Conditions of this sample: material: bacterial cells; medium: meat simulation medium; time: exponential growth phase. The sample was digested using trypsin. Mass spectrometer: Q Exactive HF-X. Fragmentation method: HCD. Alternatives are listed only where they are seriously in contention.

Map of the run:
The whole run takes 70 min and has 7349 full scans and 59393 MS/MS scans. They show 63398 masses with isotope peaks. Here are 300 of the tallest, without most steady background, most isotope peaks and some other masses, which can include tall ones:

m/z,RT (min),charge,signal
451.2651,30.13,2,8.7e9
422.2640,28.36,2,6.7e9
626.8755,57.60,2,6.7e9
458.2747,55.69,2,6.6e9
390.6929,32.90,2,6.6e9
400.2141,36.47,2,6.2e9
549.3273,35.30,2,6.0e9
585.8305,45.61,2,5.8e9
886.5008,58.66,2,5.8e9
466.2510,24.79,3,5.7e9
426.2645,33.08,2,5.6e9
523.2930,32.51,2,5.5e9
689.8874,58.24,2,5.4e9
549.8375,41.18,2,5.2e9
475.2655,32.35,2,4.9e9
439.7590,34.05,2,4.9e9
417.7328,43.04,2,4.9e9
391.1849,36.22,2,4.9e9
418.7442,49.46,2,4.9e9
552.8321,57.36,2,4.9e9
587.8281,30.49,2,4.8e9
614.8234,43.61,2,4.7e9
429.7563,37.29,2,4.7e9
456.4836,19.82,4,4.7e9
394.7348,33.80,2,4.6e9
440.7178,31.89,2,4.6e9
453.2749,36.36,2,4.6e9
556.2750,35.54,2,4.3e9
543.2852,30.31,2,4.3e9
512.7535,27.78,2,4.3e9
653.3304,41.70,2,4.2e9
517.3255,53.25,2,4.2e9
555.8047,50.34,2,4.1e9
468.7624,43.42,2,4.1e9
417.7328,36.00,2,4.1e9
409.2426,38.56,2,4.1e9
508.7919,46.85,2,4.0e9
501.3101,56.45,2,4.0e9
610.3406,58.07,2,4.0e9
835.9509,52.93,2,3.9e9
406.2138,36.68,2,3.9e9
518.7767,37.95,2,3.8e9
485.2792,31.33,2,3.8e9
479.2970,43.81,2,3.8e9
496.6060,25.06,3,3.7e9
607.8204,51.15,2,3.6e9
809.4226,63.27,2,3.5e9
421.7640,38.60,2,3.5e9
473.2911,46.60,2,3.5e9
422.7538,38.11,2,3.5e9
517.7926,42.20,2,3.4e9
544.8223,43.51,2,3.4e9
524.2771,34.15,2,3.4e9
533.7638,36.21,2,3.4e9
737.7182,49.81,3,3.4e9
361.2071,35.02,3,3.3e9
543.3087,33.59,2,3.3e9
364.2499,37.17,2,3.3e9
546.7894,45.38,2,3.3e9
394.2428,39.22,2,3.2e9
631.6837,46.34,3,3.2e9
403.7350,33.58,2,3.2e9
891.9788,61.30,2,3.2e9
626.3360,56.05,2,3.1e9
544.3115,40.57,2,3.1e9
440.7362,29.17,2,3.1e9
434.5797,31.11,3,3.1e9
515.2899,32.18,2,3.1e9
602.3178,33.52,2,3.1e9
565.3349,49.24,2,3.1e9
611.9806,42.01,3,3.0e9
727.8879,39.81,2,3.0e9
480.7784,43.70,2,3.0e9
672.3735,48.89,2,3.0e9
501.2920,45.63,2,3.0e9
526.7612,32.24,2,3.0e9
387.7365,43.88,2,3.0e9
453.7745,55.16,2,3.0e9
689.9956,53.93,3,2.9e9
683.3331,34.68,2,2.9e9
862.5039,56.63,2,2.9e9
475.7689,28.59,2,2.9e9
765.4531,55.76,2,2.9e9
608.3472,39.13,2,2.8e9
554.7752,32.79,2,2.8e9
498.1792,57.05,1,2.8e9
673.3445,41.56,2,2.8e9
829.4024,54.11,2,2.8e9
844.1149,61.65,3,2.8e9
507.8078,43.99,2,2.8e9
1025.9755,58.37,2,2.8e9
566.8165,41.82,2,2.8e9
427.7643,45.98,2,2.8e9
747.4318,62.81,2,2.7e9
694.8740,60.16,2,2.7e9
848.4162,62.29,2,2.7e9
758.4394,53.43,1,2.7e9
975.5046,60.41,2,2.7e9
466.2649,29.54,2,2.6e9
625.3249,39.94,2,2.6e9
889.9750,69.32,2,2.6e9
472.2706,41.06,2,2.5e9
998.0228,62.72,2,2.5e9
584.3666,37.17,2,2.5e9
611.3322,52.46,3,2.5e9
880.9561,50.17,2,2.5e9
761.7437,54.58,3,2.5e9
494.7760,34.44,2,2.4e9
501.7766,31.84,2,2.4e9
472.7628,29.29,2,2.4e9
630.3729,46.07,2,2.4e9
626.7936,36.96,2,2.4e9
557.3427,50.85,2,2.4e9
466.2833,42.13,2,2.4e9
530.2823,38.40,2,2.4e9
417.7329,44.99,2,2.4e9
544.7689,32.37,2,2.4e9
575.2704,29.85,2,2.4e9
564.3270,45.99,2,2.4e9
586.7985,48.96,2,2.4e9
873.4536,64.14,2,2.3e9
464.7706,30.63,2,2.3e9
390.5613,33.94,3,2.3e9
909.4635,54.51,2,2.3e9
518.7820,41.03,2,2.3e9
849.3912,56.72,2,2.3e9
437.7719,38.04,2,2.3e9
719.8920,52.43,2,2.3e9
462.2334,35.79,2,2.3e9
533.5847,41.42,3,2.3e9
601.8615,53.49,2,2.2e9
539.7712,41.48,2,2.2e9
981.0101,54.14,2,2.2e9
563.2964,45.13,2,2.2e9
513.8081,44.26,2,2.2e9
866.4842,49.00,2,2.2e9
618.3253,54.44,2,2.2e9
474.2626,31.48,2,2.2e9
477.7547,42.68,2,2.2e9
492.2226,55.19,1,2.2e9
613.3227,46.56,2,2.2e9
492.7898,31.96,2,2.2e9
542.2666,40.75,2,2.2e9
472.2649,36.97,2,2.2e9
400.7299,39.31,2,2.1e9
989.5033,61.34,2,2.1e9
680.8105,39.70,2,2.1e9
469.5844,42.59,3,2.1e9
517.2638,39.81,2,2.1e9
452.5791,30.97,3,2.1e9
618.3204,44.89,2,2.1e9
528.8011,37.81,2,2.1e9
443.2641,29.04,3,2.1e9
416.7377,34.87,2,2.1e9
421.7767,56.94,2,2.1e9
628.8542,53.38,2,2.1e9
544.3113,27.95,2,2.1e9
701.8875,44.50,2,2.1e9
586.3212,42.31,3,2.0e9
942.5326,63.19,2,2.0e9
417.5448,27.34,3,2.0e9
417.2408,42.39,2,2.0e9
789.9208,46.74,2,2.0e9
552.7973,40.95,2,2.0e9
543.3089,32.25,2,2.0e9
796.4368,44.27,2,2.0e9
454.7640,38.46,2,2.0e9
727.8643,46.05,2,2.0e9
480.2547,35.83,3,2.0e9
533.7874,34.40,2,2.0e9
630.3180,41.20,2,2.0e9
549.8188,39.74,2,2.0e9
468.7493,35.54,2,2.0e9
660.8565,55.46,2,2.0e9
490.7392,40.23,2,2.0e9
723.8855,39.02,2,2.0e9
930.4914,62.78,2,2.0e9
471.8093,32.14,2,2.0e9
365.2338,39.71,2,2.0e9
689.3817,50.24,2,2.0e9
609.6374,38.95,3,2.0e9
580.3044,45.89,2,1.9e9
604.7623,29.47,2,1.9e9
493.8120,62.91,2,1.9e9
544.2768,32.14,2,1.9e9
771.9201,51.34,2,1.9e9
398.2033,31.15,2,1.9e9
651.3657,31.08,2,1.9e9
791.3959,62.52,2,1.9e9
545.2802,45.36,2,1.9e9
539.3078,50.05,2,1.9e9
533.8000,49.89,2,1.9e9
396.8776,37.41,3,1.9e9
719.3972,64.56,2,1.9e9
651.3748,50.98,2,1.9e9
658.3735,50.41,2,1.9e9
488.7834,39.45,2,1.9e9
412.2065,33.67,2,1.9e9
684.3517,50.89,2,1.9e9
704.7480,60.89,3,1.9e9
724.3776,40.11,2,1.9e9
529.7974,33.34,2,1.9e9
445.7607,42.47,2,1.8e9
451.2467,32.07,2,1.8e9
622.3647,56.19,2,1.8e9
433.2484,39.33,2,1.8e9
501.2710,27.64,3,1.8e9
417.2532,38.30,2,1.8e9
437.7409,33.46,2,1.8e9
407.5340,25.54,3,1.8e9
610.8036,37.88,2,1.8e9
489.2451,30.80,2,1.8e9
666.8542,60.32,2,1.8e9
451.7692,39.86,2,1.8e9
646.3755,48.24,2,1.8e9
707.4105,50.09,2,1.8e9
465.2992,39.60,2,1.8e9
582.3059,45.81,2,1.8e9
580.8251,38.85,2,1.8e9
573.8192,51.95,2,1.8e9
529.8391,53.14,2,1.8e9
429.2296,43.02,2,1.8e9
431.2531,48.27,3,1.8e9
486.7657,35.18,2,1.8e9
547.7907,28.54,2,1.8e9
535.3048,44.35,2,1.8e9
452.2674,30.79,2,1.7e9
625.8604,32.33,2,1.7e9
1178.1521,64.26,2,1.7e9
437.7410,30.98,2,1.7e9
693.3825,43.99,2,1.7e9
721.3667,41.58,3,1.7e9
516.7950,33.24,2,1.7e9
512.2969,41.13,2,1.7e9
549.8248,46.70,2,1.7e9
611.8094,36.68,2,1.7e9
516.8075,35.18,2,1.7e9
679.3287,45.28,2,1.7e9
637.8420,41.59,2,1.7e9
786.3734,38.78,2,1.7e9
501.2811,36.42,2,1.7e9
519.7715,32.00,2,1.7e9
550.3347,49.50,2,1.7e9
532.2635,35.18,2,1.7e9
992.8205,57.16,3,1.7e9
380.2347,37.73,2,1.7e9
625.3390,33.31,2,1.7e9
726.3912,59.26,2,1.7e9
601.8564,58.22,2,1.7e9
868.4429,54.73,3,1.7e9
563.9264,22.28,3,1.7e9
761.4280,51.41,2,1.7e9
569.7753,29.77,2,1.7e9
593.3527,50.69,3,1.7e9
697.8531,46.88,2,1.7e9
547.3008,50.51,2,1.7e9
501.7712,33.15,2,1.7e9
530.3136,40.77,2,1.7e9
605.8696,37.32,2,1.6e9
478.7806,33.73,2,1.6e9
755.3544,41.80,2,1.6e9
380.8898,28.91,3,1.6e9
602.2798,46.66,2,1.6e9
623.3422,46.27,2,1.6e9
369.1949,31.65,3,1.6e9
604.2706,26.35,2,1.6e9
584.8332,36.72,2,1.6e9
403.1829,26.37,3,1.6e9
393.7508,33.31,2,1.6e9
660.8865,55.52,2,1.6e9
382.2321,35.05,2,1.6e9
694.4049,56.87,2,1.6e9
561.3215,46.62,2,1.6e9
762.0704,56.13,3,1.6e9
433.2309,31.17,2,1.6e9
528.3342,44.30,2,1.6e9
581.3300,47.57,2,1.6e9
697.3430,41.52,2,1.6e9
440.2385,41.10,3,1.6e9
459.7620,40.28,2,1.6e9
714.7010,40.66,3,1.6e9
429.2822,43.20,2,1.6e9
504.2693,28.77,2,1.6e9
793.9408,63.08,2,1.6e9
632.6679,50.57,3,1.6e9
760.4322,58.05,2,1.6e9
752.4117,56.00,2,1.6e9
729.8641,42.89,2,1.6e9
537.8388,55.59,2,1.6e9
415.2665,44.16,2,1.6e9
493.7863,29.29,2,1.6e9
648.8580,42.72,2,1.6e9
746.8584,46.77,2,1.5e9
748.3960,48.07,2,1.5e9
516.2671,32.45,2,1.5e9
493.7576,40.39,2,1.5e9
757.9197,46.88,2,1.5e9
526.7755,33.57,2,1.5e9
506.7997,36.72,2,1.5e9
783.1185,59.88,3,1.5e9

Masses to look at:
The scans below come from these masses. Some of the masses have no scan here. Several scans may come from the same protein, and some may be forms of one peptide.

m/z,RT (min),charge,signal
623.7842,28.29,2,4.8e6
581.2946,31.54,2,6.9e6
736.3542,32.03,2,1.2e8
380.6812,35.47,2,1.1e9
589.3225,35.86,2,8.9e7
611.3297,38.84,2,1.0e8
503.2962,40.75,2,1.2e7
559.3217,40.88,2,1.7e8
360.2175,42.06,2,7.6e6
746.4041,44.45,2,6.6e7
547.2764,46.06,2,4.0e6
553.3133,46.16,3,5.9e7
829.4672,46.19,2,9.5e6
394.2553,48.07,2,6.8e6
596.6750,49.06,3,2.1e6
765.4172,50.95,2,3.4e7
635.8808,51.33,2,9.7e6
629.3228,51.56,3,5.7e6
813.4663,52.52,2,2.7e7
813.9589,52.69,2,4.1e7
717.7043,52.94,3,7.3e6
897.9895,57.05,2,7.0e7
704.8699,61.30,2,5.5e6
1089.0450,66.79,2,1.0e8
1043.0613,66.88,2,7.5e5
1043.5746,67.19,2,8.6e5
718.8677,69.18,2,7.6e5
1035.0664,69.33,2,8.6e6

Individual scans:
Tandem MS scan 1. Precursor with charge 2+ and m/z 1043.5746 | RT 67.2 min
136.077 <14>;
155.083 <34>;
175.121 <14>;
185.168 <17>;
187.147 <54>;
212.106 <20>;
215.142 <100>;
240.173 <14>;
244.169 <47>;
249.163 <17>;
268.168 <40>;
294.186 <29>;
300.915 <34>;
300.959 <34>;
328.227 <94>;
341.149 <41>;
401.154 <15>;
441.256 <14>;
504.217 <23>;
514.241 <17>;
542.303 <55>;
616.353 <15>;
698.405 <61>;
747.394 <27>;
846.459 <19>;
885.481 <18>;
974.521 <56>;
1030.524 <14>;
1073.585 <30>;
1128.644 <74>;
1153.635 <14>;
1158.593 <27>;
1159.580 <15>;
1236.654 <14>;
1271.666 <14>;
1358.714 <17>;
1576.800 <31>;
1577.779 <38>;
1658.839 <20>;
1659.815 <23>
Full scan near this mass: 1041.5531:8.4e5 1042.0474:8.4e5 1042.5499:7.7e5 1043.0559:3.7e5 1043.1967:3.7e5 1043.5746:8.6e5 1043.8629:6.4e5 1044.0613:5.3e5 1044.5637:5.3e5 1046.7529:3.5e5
Proposed peptide: TILVGDQSIQDM[Oxidation]LITFFK as its M+1 isotope, 90%
Peak labels:
  294.186 y2
  441.256 y3
  542.303 y4
  1030.524 y8
  1158.593 y9
  1271.666 y10
  1358.714 y11
  1658.839 y14
  215.142 b2
  328.227 b3
  187.147 a2
  504.217 int(IQDM[Oxidation])

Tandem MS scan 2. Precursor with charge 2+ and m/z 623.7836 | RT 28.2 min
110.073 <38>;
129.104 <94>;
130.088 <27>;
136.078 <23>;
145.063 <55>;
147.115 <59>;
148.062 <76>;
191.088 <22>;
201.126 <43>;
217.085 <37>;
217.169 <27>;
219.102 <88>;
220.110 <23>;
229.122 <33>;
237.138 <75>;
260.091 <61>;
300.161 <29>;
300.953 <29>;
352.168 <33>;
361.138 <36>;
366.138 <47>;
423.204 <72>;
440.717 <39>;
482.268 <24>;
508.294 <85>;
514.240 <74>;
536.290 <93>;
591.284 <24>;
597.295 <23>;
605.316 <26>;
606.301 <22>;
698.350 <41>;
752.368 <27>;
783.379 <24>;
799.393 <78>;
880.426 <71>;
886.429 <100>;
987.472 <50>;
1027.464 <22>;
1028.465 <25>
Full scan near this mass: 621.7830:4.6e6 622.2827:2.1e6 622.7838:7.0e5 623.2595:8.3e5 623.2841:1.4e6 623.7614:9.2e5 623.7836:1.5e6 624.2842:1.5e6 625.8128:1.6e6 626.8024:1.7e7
Proposed peptide: SGDTSTTDTSFK, 99%
Peak labels:
  147.115 y1
  482.268 y4
  597.295 y5
  698.350 y6
  799.393 y7
  886.429 y8
  987.472 y9
  145.063 b2
  260.091 b3
  361.138 b4
  129.104 y1-18
  130.088 y1-17
Likely co-fragmented peptide: VHDAISEQM[Oxidation]AE/2 at m/z 623.28, with y1 148.062, y2 219.102, b2 237.138, b3 352.168, y3 366.138, b4 423.204, b5 536.290, b7 752.368, b8 880.426, b9 1027.464

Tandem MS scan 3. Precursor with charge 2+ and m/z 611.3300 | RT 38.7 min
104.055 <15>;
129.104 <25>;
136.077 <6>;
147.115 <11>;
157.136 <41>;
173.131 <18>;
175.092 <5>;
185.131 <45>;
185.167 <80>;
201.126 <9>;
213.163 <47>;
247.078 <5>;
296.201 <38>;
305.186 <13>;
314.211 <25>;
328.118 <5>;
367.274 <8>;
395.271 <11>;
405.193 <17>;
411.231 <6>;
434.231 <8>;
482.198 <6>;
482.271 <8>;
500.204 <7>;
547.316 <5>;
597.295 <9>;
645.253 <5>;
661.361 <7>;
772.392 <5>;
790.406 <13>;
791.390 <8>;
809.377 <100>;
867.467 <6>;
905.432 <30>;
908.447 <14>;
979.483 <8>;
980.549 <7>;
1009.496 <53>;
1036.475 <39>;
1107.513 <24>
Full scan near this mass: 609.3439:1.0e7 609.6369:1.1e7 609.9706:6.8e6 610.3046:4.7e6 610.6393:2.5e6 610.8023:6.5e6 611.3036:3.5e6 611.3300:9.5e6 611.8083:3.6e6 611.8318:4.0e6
Proposed peptide: IVTVPDDATYK, 99%
Peak labels:
  147.115 y1
  411.231 y3
  482.271 y4
  597.295 y5
  809.377 y7
  405.193 y7(2+)
  908.447 y8
  1009.496 y9
  213.163 b2
  314.211 b3
  129.104 y1-18
  296.201 b3-18
  395.271 b4-18
  185.167 a2
  173.131 int(VT-28)
  201.126 int(VT)
  328.118 int(PDD)
  500.204 int(PDDAT)
  136.077 Y immonium
Likely co-fragmented peptide: IAMDENLEGTK/2 at m/z 610.80, with b2 185.131, y3 305.186, y4 434.231, y5 547.316, y6 661.361, y7 790.406, y8 905.432, y9 1036.475, y10 1107.513

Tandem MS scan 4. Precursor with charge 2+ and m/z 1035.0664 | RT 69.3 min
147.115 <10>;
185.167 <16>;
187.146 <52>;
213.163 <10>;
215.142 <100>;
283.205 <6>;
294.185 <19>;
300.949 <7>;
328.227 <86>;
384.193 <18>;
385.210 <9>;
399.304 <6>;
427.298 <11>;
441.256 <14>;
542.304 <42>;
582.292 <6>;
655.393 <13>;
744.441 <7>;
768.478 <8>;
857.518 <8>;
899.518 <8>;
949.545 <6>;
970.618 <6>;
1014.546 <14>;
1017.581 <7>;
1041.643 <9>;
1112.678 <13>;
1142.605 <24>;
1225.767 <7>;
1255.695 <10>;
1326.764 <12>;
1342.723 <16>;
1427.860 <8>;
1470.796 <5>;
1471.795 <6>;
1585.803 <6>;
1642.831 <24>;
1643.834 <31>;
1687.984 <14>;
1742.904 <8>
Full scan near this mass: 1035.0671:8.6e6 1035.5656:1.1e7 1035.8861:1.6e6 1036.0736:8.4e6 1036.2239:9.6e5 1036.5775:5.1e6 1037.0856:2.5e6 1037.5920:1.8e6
Proposed peptide: TILVGDQSIQDMLITFFK, 99%
Peak labels:
  147.115 y1
  294.185 y2
  441.256 y3
  542.304 y4
  655.393 y5
  768.478 y6
  899.518 y7
  1014.546 y8
  1142.605 y9
  1255.695 y10
  1342.723 y11
  1470.796 y12
  1585.803 y13
  1642.831 y14
  215.142 b2
  328.227 b3
  427.298 b4
  187.146 a2
  399.304 a4
  185.167 int(LV-28)
  213.163 int(LV)
  1471.795 y12 iso1
  1643.834 y14 iso1

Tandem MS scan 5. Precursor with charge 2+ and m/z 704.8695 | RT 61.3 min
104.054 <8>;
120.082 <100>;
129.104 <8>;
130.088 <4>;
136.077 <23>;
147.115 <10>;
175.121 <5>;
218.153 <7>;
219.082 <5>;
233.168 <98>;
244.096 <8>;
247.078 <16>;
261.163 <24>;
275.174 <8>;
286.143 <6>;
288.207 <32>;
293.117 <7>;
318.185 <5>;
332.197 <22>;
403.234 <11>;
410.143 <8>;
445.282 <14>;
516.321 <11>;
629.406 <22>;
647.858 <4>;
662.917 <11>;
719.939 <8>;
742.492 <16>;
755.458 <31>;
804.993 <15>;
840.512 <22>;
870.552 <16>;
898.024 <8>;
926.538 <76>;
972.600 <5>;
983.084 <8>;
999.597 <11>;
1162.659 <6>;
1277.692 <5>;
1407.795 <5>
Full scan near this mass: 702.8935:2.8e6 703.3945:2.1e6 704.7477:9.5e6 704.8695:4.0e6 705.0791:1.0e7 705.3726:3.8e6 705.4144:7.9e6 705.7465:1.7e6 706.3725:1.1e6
Proposed peptide: MDYEQLLIDLR, 99%
Peak labels:
  175.121 y1
  288.207 y2
  403.234 y3
  516.321 y4
  629.406 y5
  742.492 y6
  870.552 y7
  999.597 y8
  1162.659 y9
  1277.692 y10
  247.078 b2
  410.143 b3
  219.082 a2
  104.054 M immonium
  136.077 Y immonium
Likely co-fragmented peptide: FLGDAVANPVRPFVAIIGGAK/3 at m/z 704.75, with y1 147.115, y2 218.153, b2 261.163, y3 275.174, b3 318.185, y4 332.197, y5 445.282, y10 972.600

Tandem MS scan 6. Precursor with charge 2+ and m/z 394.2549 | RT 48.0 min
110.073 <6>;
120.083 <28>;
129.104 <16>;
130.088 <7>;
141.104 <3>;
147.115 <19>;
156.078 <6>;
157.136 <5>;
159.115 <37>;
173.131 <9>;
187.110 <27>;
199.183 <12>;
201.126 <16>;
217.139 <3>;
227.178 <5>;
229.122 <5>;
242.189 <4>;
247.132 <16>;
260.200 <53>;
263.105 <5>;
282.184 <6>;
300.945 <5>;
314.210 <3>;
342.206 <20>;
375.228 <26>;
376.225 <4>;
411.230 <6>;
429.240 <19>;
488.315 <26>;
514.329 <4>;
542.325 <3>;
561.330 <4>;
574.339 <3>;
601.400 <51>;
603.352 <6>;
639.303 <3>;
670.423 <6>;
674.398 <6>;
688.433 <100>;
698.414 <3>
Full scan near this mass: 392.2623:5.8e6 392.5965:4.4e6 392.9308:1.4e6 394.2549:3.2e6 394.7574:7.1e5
Proposed peptide: VSLIDLK, 90%
Peak labels:
  147.115 y1
  260.200 y2
  375.228 y3
  488.315 y4
  601.400 y5
  688.433 y6
  187.110 b2
  129.104 y1-18
  130.088 y1-17
  242.189 y2-18
  670.423 y6-18
  282.184 b3-18
  159.115 a2
  173.131 int(SL-28)
  199.183 int(LI-28)
  201.126 int(SL)
  227.178 int(LI)
  229.122 int(ID)
  314.210 int(SLI)
  342.206 int(LID)
  429.240 int(SLID)

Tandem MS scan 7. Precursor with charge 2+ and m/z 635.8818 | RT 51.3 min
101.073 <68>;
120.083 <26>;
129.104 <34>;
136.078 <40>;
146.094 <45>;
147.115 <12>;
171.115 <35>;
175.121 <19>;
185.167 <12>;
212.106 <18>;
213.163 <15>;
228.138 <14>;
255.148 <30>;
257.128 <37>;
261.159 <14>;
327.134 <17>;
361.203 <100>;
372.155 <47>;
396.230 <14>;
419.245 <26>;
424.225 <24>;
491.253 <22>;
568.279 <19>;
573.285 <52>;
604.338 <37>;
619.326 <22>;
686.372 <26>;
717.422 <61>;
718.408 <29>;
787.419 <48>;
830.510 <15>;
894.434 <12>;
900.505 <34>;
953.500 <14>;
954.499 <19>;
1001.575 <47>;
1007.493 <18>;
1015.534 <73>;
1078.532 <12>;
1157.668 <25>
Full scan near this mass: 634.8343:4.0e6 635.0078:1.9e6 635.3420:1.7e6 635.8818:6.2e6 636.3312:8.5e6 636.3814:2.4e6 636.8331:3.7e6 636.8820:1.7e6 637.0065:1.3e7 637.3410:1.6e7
Proposed peptide: IGVGNIILETNK, 99%
Peak labels:
  147.115 y1
  261.159 y2
  491.253 y4
  604.338 y5
  717.422 y6
  830.510 y7
  1001.575 y9
  1157.668 y11
  171.115 b2
  129.104 y1-18
  424.225 b5-17

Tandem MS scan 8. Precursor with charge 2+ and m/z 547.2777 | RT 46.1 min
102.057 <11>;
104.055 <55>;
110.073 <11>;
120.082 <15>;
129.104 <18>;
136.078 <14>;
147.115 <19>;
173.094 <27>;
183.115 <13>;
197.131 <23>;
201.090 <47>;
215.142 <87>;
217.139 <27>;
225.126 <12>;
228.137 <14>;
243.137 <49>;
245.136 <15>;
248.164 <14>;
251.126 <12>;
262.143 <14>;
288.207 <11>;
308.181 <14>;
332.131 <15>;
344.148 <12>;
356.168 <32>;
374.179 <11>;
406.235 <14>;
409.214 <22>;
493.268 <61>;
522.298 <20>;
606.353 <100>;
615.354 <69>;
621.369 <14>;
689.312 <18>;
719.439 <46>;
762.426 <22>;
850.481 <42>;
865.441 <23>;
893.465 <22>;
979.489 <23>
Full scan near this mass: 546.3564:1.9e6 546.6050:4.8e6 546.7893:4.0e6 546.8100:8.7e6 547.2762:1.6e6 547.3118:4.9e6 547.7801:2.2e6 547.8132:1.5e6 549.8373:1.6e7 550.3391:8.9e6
Proposed peptide: AEMFPTEIR, 99%
Peak labels:
  288.207 y2
  615.354 y5
  308.181 y5(2+)
  762.426 y6
  893.465 y7
  201.090 b2
  332.131 b3
  173.094 a2
  102.057 E immonium
  104.055 M immonium
  120.082 F immonium
Likely co-fragmented peptide: ELMIISSATK/2 at m/z 546.81, with y1 147.115, b2 243.137, y2 248.164, b3 374.179, y4 406.235, y5 493.268, y6 606.353, y7 719.439, y8 850.481

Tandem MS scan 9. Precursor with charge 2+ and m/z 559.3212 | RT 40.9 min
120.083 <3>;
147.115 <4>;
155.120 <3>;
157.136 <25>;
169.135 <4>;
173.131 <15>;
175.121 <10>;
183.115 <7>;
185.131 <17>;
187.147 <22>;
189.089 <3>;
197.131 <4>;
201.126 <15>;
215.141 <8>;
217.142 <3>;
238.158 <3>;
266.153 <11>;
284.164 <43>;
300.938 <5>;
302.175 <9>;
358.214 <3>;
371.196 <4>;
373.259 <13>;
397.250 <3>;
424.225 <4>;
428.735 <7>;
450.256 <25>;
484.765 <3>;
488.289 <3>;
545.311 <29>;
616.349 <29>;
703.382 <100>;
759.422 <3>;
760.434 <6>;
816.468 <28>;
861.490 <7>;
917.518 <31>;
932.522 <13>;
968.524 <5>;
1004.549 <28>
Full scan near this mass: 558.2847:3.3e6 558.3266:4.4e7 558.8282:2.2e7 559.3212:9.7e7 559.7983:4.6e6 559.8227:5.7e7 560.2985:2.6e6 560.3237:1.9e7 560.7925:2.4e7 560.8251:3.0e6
Proposed peptide: ISTLSAGDVVR, 99%
Peak labels:
  175.121 y1
  373.259 y3
  488.289 y4
  545.311 y5
  616.349 y6
  703.382 y7
  816.468 y8
  917.518 y9
  1004.549 y10
  201.126 b2
  302.175 b3
  450.256 y9-18(2+)
  183.115 b2-18
  284.164 b3-18
  397.250 b4-18
  173.131 a2
  187.147 int(TL-28)
  189.089 int(ST)
  197.131 int(TL-18)
  215.141 int(TL)
  371.196 int(GDVV)

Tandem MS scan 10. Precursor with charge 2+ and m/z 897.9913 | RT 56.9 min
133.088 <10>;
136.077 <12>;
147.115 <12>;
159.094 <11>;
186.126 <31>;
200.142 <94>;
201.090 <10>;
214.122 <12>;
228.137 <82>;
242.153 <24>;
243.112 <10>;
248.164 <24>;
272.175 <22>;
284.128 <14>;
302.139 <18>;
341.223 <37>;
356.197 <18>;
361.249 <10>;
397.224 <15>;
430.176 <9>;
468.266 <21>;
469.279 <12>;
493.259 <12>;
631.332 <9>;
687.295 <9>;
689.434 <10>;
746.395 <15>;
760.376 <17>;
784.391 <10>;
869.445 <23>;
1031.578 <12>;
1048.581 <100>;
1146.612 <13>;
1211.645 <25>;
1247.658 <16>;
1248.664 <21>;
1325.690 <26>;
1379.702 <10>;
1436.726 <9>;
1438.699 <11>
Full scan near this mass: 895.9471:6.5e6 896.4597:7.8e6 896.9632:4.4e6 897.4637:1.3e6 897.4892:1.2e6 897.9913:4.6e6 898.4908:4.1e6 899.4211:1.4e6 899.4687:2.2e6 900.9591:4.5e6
Proposed peptide: NILQNYPFDNTLITK as its M+1 isotope, 99%
Peak labels:
  147.115 y1
  248.164 y2
  361.249 y3
  689.434 y6
  1048.581 y9
  1211.645 y10
  1325.690 y11
  228.137 b2
  341.223 b3
  469.279 b4
  746.395 b6
  1436.726 y12-17
  200.142 a2
  242.153 int(LQ)
  243.112 int(QN)
  356.197 int(LQN)
  136.077 Y immonium

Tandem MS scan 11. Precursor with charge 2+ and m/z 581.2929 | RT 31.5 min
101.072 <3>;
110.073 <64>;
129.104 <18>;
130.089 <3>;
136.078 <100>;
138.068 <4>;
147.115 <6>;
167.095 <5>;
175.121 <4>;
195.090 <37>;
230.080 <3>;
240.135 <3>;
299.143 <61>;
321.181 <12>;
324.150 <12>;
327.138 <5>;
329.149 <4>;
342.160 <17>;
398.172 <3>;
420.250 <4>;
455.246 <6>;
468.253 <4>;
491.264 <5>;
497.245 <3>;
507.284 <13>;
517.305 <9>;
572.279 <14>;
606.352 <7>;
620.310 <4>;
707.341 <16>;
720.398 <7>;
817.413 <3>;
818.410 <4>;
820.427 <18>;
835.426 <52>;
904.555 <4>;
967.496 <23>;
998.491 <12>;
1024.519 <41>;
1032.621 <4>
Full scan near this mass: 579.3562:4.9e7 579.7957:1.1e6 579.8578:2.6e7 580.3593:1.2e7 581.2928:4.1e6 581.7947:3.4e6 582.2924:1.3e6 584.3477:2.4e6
Proposed peptide: HGFLSETNTR, 99%
Peak labels:
  175.121 y1
  491.264 y4
  620.310 y5
  707.341 y6
  820.427 y7
  967.496 y8
  1024.519 y9
  195.090 b2
  342.160 b3
  455.246 b4
  324.150 b3-18
  167.095 a2
  110.073 H immonium

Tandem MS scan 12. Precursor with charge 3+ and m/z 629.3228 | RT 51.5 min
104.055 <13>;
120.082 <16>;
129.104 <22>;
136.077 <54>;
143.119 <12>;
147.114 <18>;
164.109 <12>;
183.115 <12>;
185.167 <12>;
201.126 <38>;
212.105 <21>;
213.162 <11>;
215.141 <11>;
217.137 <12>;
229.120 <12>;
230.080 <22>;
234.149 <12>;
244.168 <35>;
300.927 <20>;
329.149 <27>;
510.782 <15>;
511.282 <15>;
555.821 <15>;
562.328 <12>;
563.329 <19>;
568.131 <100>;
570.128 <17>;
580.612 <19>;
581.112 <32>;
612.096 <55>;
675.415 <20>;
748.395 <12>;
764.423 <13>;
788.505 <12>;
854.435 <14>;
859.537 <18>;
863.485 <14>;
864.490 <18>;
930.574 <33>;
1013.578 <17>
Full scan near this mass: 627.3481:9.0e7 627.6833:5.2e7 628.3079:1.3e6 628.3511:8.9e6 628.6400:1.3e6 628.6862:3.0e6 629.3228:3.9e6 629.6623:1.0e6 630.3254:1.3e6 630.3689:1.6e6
Proposed peptide: TLNKVPDNHNNFEQSK as its M+1 isotope, 30%
Peak labels:
  147.114 y1
  234.149 y2
  215.141 b2
  129.104 y1-18
  120.082 F immonium

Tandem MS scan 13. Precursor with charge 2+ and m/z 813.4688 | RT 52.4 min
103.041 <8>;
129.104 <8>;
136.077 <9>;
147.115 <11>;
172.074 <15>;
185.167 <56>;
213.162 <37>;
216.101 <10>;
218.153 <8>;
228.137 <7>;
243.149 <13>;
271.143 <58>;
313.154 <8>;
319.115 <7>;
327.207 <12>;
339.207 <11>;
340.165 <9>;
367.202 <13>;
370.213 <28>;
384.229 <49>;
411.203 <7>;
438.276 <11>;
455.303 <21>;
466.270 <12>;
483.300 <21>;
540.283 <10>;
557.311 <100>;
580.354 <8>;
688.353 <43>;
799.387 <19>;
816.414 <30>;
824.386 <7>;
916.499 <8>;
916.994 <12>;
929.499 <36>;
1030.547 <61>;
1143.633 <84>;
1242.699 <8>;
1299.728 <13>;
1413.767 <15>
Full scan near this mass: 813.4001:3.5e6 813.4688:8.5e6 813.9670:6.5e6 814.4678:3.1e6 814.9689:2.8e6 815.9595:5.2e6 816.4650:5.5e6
Proposed peptide: VINGVLTLQMPNQAK, 99%
Peak labels:
  147.115 y1
  218.153 y2
  557.311 y5
  688.353 y6
  816.414 y7
  929.499 y8
  1030.547 y9
  1143.633 y10
  1242.699 y11
  1299.728 y12
  1413.767 y13
  213.162 b2
  327.207 b3
  384.229 b4
  483.300 b5
  129.104 y1-18
  540.283 y5-17
  799.387 y7-17
  367.202 b4-17
  466.270 b5-17
  185.167 a2
  455.303 a5
  172.074 int(NG)
  228.137 int(IN)
  271.143 int(NGV)
  340.165 int(PNQ)
  411.203 int(PNQA)

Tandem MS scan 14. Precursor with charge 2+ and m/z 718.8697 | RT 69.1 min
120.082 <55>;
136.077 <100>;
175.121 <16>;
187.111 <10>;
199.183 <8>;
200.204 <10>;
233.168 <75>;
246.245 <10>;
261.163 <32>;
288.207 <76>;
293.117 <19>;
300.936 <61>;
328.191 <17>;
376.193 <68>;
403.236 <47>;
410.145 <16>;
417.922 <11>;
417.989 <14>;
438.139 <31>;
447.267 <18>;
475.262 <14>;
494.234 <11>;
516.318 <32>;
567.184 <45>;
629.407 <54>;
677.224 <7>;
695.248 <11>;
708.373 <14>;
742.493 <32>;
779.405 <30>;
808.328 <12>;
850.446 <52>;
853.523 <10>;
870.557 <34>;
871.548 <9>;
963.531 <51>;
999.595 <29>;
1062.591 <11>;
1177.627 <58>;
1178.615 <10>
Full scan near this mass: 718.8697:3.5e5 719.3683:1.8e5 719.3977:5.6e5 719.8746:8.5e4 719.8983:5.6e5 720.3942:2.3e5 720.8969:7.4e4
Against scan 5, the neutral mass is about 28.00 Da heavier. Recurring here: that scan's y1, y2, y3, y4, y5, y6, y7 and y8. Moved by the same mass: scan 5's b3 to 438.139.
Proposed peptide: [Formyl]-MDYEQLLIDLR, 90%
Peak labels:
  175.121 y1
  288.207 y2
  403.236 y3
  516.318 y4
  629.407 y5
  742.493 y6
  870.557 y7
  999.595 y8
  438.139 b3
  567.184 b4
  695.248 b5
  808.328 b6
  853.523 y7-17
  410.145 a3
  293.117 int(YE)
  136.077 Y immonium

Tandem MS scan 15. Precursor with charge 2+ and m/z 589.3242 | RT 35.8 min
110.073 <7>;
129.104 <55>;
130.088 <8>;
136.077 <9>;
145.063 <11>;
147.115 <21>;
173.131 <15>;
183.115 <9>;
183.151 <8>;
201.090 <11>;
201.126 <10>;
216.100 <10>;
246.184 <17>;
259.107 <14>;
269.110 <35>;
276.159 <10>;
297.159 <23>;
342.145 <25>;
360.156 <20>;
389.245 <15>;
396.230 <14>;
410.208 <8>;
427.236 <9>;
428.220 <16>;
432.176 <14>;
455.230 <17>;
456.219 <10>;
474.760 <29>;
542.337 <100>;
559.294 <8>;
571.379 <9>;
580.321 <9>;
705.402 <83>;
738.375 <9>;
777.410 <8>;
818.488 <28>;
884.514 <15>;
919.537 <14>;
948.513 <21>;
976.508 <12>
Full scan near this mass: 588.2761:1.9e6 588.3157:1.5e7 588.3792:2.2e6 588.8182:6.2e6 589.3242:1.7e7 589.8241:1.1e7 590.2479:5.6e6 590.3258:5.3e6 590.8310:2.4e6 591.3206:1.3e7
Proposed peptide: SGNTIYPAQVK, 50% or SGNTLYPAQVK, 50%
These differ only by I and L, which have the same mass.
Peak labels, assuming the first:
  147.115 y1
  246.184 y2
  542.337 y5
  705.402 y6
  818.488 y7
  919.537 y8
  145.063 b2
  259.107 b3
  360.156 b4
  129.104 y1-18
  130.088 y1-17
  342.145 b4-18
  455.230 b5-18
  456.219 b5-17
  580.321 p-18(2+)
  216.100 int(NT)
  297.159 int(PAQ)
  396.230 int(PAQV)
  136.077 Y immonium

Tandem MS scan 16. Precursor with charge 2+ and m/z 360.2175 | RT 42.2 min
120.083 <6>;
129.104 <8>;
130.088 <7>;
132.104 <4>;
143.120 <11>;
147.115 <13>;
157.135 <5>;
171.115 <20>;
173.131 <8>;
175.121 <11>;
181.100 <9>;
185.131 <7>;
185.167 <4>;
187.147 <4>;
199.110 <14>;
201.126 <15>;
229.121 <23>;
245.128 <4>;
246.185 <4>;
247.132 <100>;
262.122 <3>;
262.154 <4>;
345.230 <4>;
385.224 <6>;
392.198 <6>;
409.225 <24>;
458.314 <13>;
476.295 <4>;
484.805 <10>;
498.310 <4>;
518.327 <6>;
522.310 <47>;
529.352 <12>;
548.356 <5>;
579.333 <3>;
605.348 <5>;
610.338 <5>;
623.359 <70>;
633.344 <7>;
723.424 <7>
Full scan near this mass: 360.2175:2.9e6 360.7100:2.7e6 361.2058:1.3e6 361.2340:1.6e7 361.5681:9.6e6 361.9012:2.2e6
Proposed peptide: unknown

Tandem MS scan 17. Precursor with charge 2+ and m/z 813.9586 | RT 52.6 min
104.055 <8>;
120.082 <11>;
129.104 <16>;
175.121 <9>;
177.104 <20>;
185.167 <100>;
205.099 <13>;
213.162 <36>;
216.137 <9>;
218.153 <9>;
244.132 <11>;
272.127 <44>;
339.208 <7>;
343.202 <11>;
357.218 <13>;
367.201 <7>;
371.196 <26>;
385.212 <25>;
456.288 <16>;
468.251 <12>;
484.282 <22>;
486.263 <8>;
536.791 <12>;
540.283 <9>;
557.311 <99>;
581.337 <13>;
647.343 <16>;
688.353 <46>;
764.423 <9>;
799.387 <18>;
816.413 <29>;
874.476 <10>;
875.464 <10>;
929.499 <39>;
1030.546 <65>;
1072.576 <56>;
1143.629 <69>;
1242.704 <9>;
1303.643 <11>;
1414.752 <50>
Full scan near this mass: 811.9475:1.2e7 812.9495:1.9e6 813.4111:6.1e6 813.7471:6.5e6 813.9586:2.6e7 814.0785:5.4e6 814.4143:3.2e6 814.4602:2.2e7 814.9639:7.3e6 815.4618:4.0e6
Against scan 13, the neutral mass is about 0.98 Da heavier. Recurring here: scan 13's y2, y5, y6, y7, y8, y9, y10 and y11. Shifted by that mass: that scan's b4 to 385.212, b5 to 484.282, y13 to 1414.752.
Proposed peptide: VIN[Deamidated]GVLTLQMPNQAK, 98%
Peak labels:
  218.153 y2
  557.311 y5
  688.353 y6
  816.413 y7
  929.499 y8
  1030.546 y9
  1143.629 y10
  1242.704 y11
  1414.752 y13
  764.423 y14(2+)
  213.162 b2
  385.212 b4
  484.282 b5
  129.104 y1-18
  540.283 y5-17
  799.387 y7-17
  367.201 b4-18
  185.167 a2
  357.218 a4
  456.288 a5
  272.127 int(N[Deamidated]GV)
  343.202 int(TLQ)
  104.055 M immonium

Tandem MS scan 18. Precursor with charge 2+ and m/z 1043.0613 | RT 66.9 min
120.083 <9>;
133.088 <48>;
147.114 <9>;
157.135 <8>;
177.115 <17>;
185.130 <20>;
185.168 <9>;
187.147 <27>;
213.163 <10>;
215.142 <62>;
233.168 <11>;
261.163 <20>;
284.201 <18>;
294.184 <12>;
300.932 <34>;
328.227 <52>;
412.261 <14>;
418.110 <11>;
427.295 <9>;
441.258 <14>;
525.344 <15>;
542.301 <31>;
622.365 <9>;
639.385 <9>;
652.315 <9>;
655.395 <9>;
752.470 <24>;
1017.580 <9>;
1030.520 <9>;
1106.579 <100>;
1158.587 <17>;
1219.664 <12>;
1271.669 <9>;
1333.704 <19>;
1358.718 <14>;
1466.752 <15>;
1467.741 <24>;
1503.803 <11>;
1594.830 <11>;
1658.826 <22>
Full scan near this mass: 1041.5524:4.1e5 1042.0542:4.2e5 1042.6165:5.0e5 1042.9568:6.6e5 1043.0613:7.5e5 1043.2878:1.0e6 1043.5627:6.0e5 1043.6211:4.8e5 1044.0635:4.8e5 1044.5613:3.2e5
Compared with scan 4, the neutral mass is about 15.99 Da heavier. Recurring here: scan 4's b2, b3, b4, y1, y2, y3, y4 and y5. Shifted by that mass: that scan's y9 to 1158.587, y10 to 1271.669, y11 to 1358.718, y14 to 1658.826.
Proposed peptide: TILVGDQSIQDM[Oxidation]LITFFK, 99%
Peak labels:
  147.114 y1
  294.184 y2
  441.258 y3
  542.301 y4
  655.395 y5
  1158.587 y9
  1271.669 y10
  1358.718 y11
  1658.826 y14
  215.142 b2
  328.227 b3
  427.295 b4
  1594.830 y14-64
  187.147 a2
  120.083 F immonium

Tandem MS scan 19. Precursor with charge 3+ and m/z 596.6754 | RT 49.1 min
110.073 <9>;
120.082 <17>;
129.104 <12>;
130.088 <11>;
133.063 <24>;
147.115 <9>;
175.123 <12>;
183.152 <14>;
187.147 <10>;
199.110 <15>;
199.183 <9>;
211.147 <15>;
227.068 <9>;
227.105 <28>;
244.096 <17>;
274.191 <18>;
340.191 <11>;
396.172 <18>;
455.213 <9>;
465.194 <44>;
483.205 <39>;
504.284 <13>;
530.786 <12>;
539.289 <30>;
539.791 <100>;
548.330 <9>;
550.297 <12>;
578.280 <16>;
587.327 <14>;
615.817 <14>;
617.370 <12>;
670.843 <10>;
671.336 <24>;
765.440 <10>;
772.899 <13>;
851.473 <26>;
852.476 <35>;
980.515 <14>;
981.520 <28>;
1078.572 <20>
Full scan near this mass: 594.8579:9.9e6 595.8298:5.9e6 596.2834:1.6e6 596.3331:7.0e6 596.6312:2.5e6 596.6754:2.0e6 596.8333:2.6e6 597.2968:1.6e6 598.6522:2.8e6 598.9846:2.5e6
Proposed peptide: no confident match

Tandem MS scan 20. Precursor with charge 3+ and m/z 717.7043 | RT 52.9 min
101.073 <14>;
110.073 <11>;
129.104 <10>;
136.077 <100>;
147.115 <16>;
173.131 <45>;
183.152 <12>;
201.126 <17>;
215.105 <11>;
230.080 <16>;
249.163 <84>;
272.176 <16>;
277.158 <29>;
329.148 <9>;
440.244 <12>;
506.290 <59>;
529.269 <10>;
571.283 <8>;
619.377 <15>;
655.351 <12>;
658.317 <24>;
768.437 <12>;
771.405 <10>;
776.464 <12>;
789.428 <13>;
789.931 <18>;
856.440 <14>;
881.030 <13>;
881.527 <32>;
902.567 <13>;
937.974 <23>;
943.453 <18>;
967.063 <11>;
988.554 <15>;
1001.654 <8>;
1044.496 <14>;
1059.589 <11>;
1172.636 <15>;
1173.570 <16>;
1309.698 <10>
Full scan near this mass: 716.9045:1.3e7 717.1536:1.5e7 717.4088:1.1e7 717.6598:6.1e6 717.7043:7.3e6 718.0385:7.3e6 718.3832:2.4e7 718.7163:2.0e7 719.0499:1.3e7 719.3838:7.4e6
Proposed peptide: LYYTSDVHGYLLSTDYIK, 90%
Peak labels:
  147.115 y1
  1172.636 y10
  1309.698 y11
  655.351 y11(2+)
  856.440 y15(2+)
  937.974 y16(2+)
  277.158 b2
  129.104 y1-18
  249.163 a2
  110.073 H immonium
  136.077 Y immonium
Likely co-fragmented peptide: TVDNVQYLGNPIVANHQVALVIPHPR/4 at m/z 716.90, with b2 201.126, y2 272.176, y4 506.290, b5 529.269, y5 619.377, y8 902.567

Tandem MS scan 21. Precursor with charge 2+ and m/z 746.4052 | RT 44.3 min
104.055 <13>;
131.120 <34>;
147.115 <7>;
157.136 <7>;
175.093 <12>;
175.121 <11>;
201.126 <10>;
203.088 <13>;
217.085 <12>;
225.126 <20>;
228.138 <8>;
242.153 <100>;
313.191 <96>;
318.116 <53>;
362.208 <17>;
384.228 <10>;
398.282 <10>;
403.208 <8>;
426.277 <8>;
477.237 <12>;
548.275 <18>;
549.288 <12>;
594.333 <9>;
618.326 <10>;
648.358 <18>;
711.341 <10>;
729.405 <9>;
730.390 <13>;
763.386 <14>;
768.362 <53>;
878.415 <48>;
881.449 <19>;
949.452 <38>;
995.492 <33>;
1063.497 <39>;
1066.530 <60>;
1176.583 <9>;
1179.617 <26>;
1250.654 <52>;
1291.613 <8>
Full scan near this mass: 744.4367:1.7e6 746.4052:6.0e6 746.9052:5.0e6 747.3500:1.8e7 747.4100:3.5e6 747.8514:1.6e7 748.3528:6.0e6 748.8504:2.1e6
Proposed peptide: no confident match

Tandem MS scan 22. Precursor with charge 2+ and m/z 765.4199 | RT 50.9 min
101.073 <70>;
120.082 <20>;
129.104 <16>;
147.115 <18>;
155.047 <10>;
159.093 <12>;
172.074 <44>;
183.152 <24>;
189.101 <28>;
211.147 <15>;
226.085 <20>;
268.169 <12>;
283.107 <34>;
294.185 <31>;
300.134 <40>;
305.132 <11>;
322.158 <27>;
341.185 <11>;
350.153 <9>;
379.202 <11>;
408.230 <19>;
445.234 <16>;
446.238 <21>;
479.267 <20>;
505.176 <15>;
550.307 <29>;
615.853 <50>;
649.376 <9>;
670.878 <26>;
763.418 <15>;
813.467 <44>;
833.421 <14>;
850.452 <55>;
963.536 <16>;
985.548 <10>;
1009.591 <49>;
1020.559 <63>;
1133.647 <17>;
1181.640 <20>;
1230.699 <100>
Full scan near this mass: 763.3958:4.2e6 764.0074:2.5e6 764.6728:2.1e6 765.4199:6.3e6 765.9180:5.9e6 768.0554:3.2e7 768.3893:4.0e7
Proposed peptide: GNQPLGLSNVAANFK, 99%
Peak labels:
  147.115 y1
  294.185 y2
  408.230 y3
  479.267 y4
  550.307 y5
  649.376 y6
  763.418 y7
  850.452 y8
  963.536 y9
  1020.559 y10
  1133.647 y11
  1230.699 y12
  615.853 y12(2+)
  172.074 b2
  300.134 b3
  129.104 y1-18
  833.421 y8-17
  670.878 y13-18(2+)
  155.047 b2-17
  283.107 b3-17
  183.152 int(PL-28)
  211.147 int(PL)
  268.169 int(PLG)
  101.073 Q immonium
  120.082 F immonium

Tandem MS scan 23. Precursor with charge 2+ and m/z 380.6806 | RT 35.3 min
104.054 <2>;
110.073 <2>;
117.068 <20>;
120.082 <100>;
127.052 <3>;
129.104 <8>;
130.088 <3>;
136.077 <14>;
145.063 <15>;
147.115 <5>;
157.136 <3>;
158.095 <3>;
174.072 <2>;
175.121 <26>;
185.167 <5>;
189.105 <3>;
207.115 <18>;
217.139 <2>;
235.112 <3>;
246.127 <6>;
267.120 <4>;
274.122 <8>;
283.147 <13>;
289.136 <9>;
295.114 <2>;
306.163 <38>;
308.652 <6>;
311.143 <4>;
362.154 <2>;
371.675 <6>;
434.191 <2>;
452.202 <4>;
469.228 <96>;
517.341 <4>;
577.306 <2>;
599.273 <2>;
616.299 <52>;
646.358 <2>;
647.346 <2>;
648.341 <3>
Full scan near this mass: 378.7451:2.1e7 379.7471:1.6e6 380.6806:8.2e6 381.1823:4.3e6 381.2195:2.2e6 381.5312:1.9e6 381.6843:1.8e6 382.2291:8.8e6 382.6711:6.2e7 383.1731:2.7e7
Proposed peptide: unidentified

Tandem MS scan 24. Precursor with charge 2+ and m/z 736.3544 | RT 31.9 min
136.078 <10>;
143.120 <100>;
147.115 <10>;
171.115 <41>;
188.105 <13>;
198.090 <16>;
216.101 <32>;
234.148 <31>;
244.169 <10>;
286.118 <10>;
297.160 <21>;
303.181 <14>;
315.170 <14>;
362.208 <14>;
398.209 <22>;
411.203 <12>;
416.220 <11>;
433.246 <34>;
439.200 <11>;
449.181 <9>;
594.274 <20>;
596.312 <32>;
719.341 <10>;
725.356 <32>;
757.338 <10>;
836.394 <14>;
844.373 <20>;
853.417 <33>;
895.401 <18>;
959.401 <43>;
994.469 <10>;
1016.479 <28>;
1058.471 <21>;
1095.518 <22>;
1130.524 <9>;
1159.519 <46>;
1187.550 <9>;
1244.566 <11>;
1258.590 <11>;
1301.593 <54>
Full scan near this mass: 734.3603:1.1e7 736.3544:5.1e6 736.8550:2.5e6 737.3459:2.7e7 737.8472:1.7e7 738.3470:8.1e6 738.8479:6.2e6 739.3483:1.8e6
Proposed peptide: AVGGGNYQEYAQSK, 99%
Peak labels:
  147.115 y1
  234.148 y2
  362.208 y3
  433.246 y4
  596.312 y5
  725.356 y6
  853.417 y7
  1016.479 y8
  1130.524 y9
  1187.550 y10
  594.274 y10(2+)
  1244.566 y11
  1301.593 y12
  171.115 b2
  416.220 y4-17
  836.394 y7-17
  439.200 b6-17
  143.120 a2
  286.118 int(GGGN)
  136.078 Y immonium
Likely co-fragmented peptide: NTVTVDSYGSGM[Oxidation]AR/2 at m/z 737.34, with b2 216.101, b3 315.170, y7 757.338, y8 844.373, y9 959.401, y10 1058.471, y11 1159.519, y12 1258.590

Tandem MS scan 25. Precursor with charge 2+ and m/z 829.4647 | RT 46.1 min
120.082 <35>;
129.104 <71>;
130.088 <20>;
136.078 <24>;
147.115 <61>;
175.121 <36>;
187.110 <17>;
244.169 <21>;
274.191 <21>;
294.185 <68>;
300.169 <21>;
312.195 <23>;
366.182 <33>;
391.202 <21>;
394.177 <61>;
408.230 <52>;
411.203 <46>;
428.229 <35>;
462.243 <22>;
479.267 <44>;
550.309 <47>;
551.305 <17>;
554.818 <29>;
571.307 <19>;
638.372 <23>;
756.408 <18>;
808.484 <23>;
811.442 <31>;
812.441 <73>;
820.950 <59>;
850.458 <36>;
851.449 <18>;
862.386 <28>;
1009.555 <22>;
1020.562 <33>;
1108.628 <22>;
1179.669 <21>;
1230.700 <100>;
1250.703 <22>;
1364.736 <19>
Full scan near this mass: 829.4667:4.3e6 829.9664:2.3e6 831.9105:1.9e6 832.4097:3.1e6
Relative to scan 22, this peptide measures about 128.09 Da heavier. Recurring here: scan 22's y1, y2, y3, y4, y5, y8, y10 and y12. Shifted by that mass: that scan's b2 to 300.169 (b3 here), b3 to 428.229 (b4 here).
Proposed peptide: KGNQPLGLSNVAANFK, 99%
Peak labels:
  147.115 y1
  294.185 y2
  408.230 y3
  479.267 y4
  550.309 y5
  850.458 y8
  1020.562 y10
  1230.700 y12
  300.169 b3
  428.229 b4
  638.372 b6
  808.484 b8
  1009.555 b10
  1108.628 b11
  554.818 b11(2+)
  1179.669 b12
  1250.703 b13
  1364.736 b14
  756.408 b15(2+)
  129.104 y1-18
  130.088 y1-17
  391.202 y3-17
  462.243 y4-17
  411.203 b4-17
  820.950 p-17(2+)
  120.082 F immonium

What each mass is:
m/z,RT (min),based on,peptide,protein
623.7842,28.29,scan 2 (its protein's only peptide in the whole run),SGDTSTTDTSFK,Peptide ABC transporter permease (A0A9Q3XTP4) (rests on one peptide)
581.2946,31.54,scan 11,HGFLSETNTR,Acetyltransferase (A0A9Q3SUV2)
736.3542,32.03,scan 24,AVGGGNYQEYAQSK,"2',3'-cyclic-nucleotide 2'-phosphodiesterase (A0A9Q3XT68)"
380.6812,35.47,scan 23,not assigned,-
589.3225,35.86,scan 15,SGNTIYPAQVK (I or L uncertain),"2',3'-cyclic-nucleotide 2'-phosphodiesterase (A0A9Q3XT68)"
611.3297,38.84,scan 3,IVTVPDDATYK,Cysteine desulfurase (A0A9Q3SZL9)
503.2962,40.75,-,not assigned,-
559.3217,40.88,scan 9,ISTLSAGDVVR,Cysteine desulfurase (A0A9Q3SZL9)
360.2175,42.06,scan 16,not assigned,-
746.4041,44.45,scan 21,not assigned,-
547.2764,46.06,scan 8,AEMFPTEIR,Putative proline/betaine transporter (A0A9Q3SZS8)
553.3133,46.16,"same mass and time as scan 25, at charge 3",KGNQPLGLSNVAANFK,"2',3'-cyclic-nucleotide 2'-phosphodiesterase (A0A9Q3XT68)"
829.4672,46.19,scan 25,KGNQPLGLSNVAANFK,"2',3'-cyclic-nucleotide 2'-phosphodiesterase (A0A9Q3XT68)"
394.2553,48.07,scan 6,VSLIDLK,-
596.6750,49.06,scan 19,not assigned,-
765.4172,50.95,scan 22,GNQPLGLSNVAANFK,"2',3'-cyclic-nucleotide 2'-phosphodiesterase (A0A9Q3XT68)"
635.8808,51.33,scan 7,IGVGNIILETNK,Acetyltransferase (A0A9Q3SUV2)
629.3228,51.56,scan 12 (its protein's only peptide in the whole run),TLNKVPDNHNNFEQSK as its M+1 isotope (only a guess),"Peptide ABC transporter permease (A0A9Q3XTP4), if the peptide is right (rests on one peptide)"
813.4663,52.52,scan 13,VINGVLTLQMPNQAK,"2',3'-cyclic-nucleotide 2'-phosphodiesterase (A0A9Q3XT68)"
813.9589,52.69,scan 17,VIN[Deamidated]GVLTLQMPNQAK,"2',3'-cyclic-nucleotide 2'-phosphodiesterase (A0A9Q3XT68)"
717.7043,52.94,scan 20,LYYTSDVHGYLLSTDYIK,"a variant or close relative of 2',3'-cyclic-nucleotide 2'-phosphodiesterase (A0A9Q3XT68)"
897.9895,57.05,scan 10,NILQNYPFDNTLITK as its M+1 isotope,"2',3'-cyclic-nucleotide 2'-phosphodiesterase (A0A9Q3XT68)"
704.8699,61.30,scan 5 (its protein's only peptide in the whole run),MDYEQLLIDLR,Uncharacterized protein (A0A9Q3SYI4) (rests on one peptide)
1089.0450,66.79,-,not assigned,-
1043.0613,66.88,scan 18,TILVGDQSIQDM[Oxidation]LITFFK,"2',3'-cyclic-nucleotide 2'-phosphodiesterase (A0A9Q3XT68)"
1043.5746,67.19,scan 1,TILVGDQSIQDM[Oxidation]LITFFK as its M+1 isotope,"2',3'-cyclic-nucleotide 2'-phosphodiesterase (A0A9Q3XT68)"
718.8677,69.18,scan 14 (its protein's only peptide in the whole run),[Formyl]-MDYEQLLIDLR,Uncharacterized protein (A0A9Q3SYI4) (rests on one peptide)
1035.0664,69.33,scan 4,TILVGDQSIQDMLITFFK,"2',3'-cyclic-nucleotide 2'-phosphodiesterase (A0A9Q3XT68)"

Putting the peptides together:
- Scans 1, 4, 10, 13, 15, 17, 18, 20, 22, 24 and 25: 8 peptides of 2',3'-cyclic-nucleotide 2'-phosphodiesterase (C122C_0272, A0A9Q3XT68) or of its close relatives.
- Scans 3 and 9: 2 peptides of Cysteine desulfurase (C122C_1799, A0A9Q3SZL9). These scans cover residues 6-16 and 70-80 of its 112 residues.
- Scans 7 and 11: 2 peptides of Acetyltransferase (C122C_0907, A0A9Q3SUV2). These scans cover residues 110-121 and 132-141 of its 150 residues.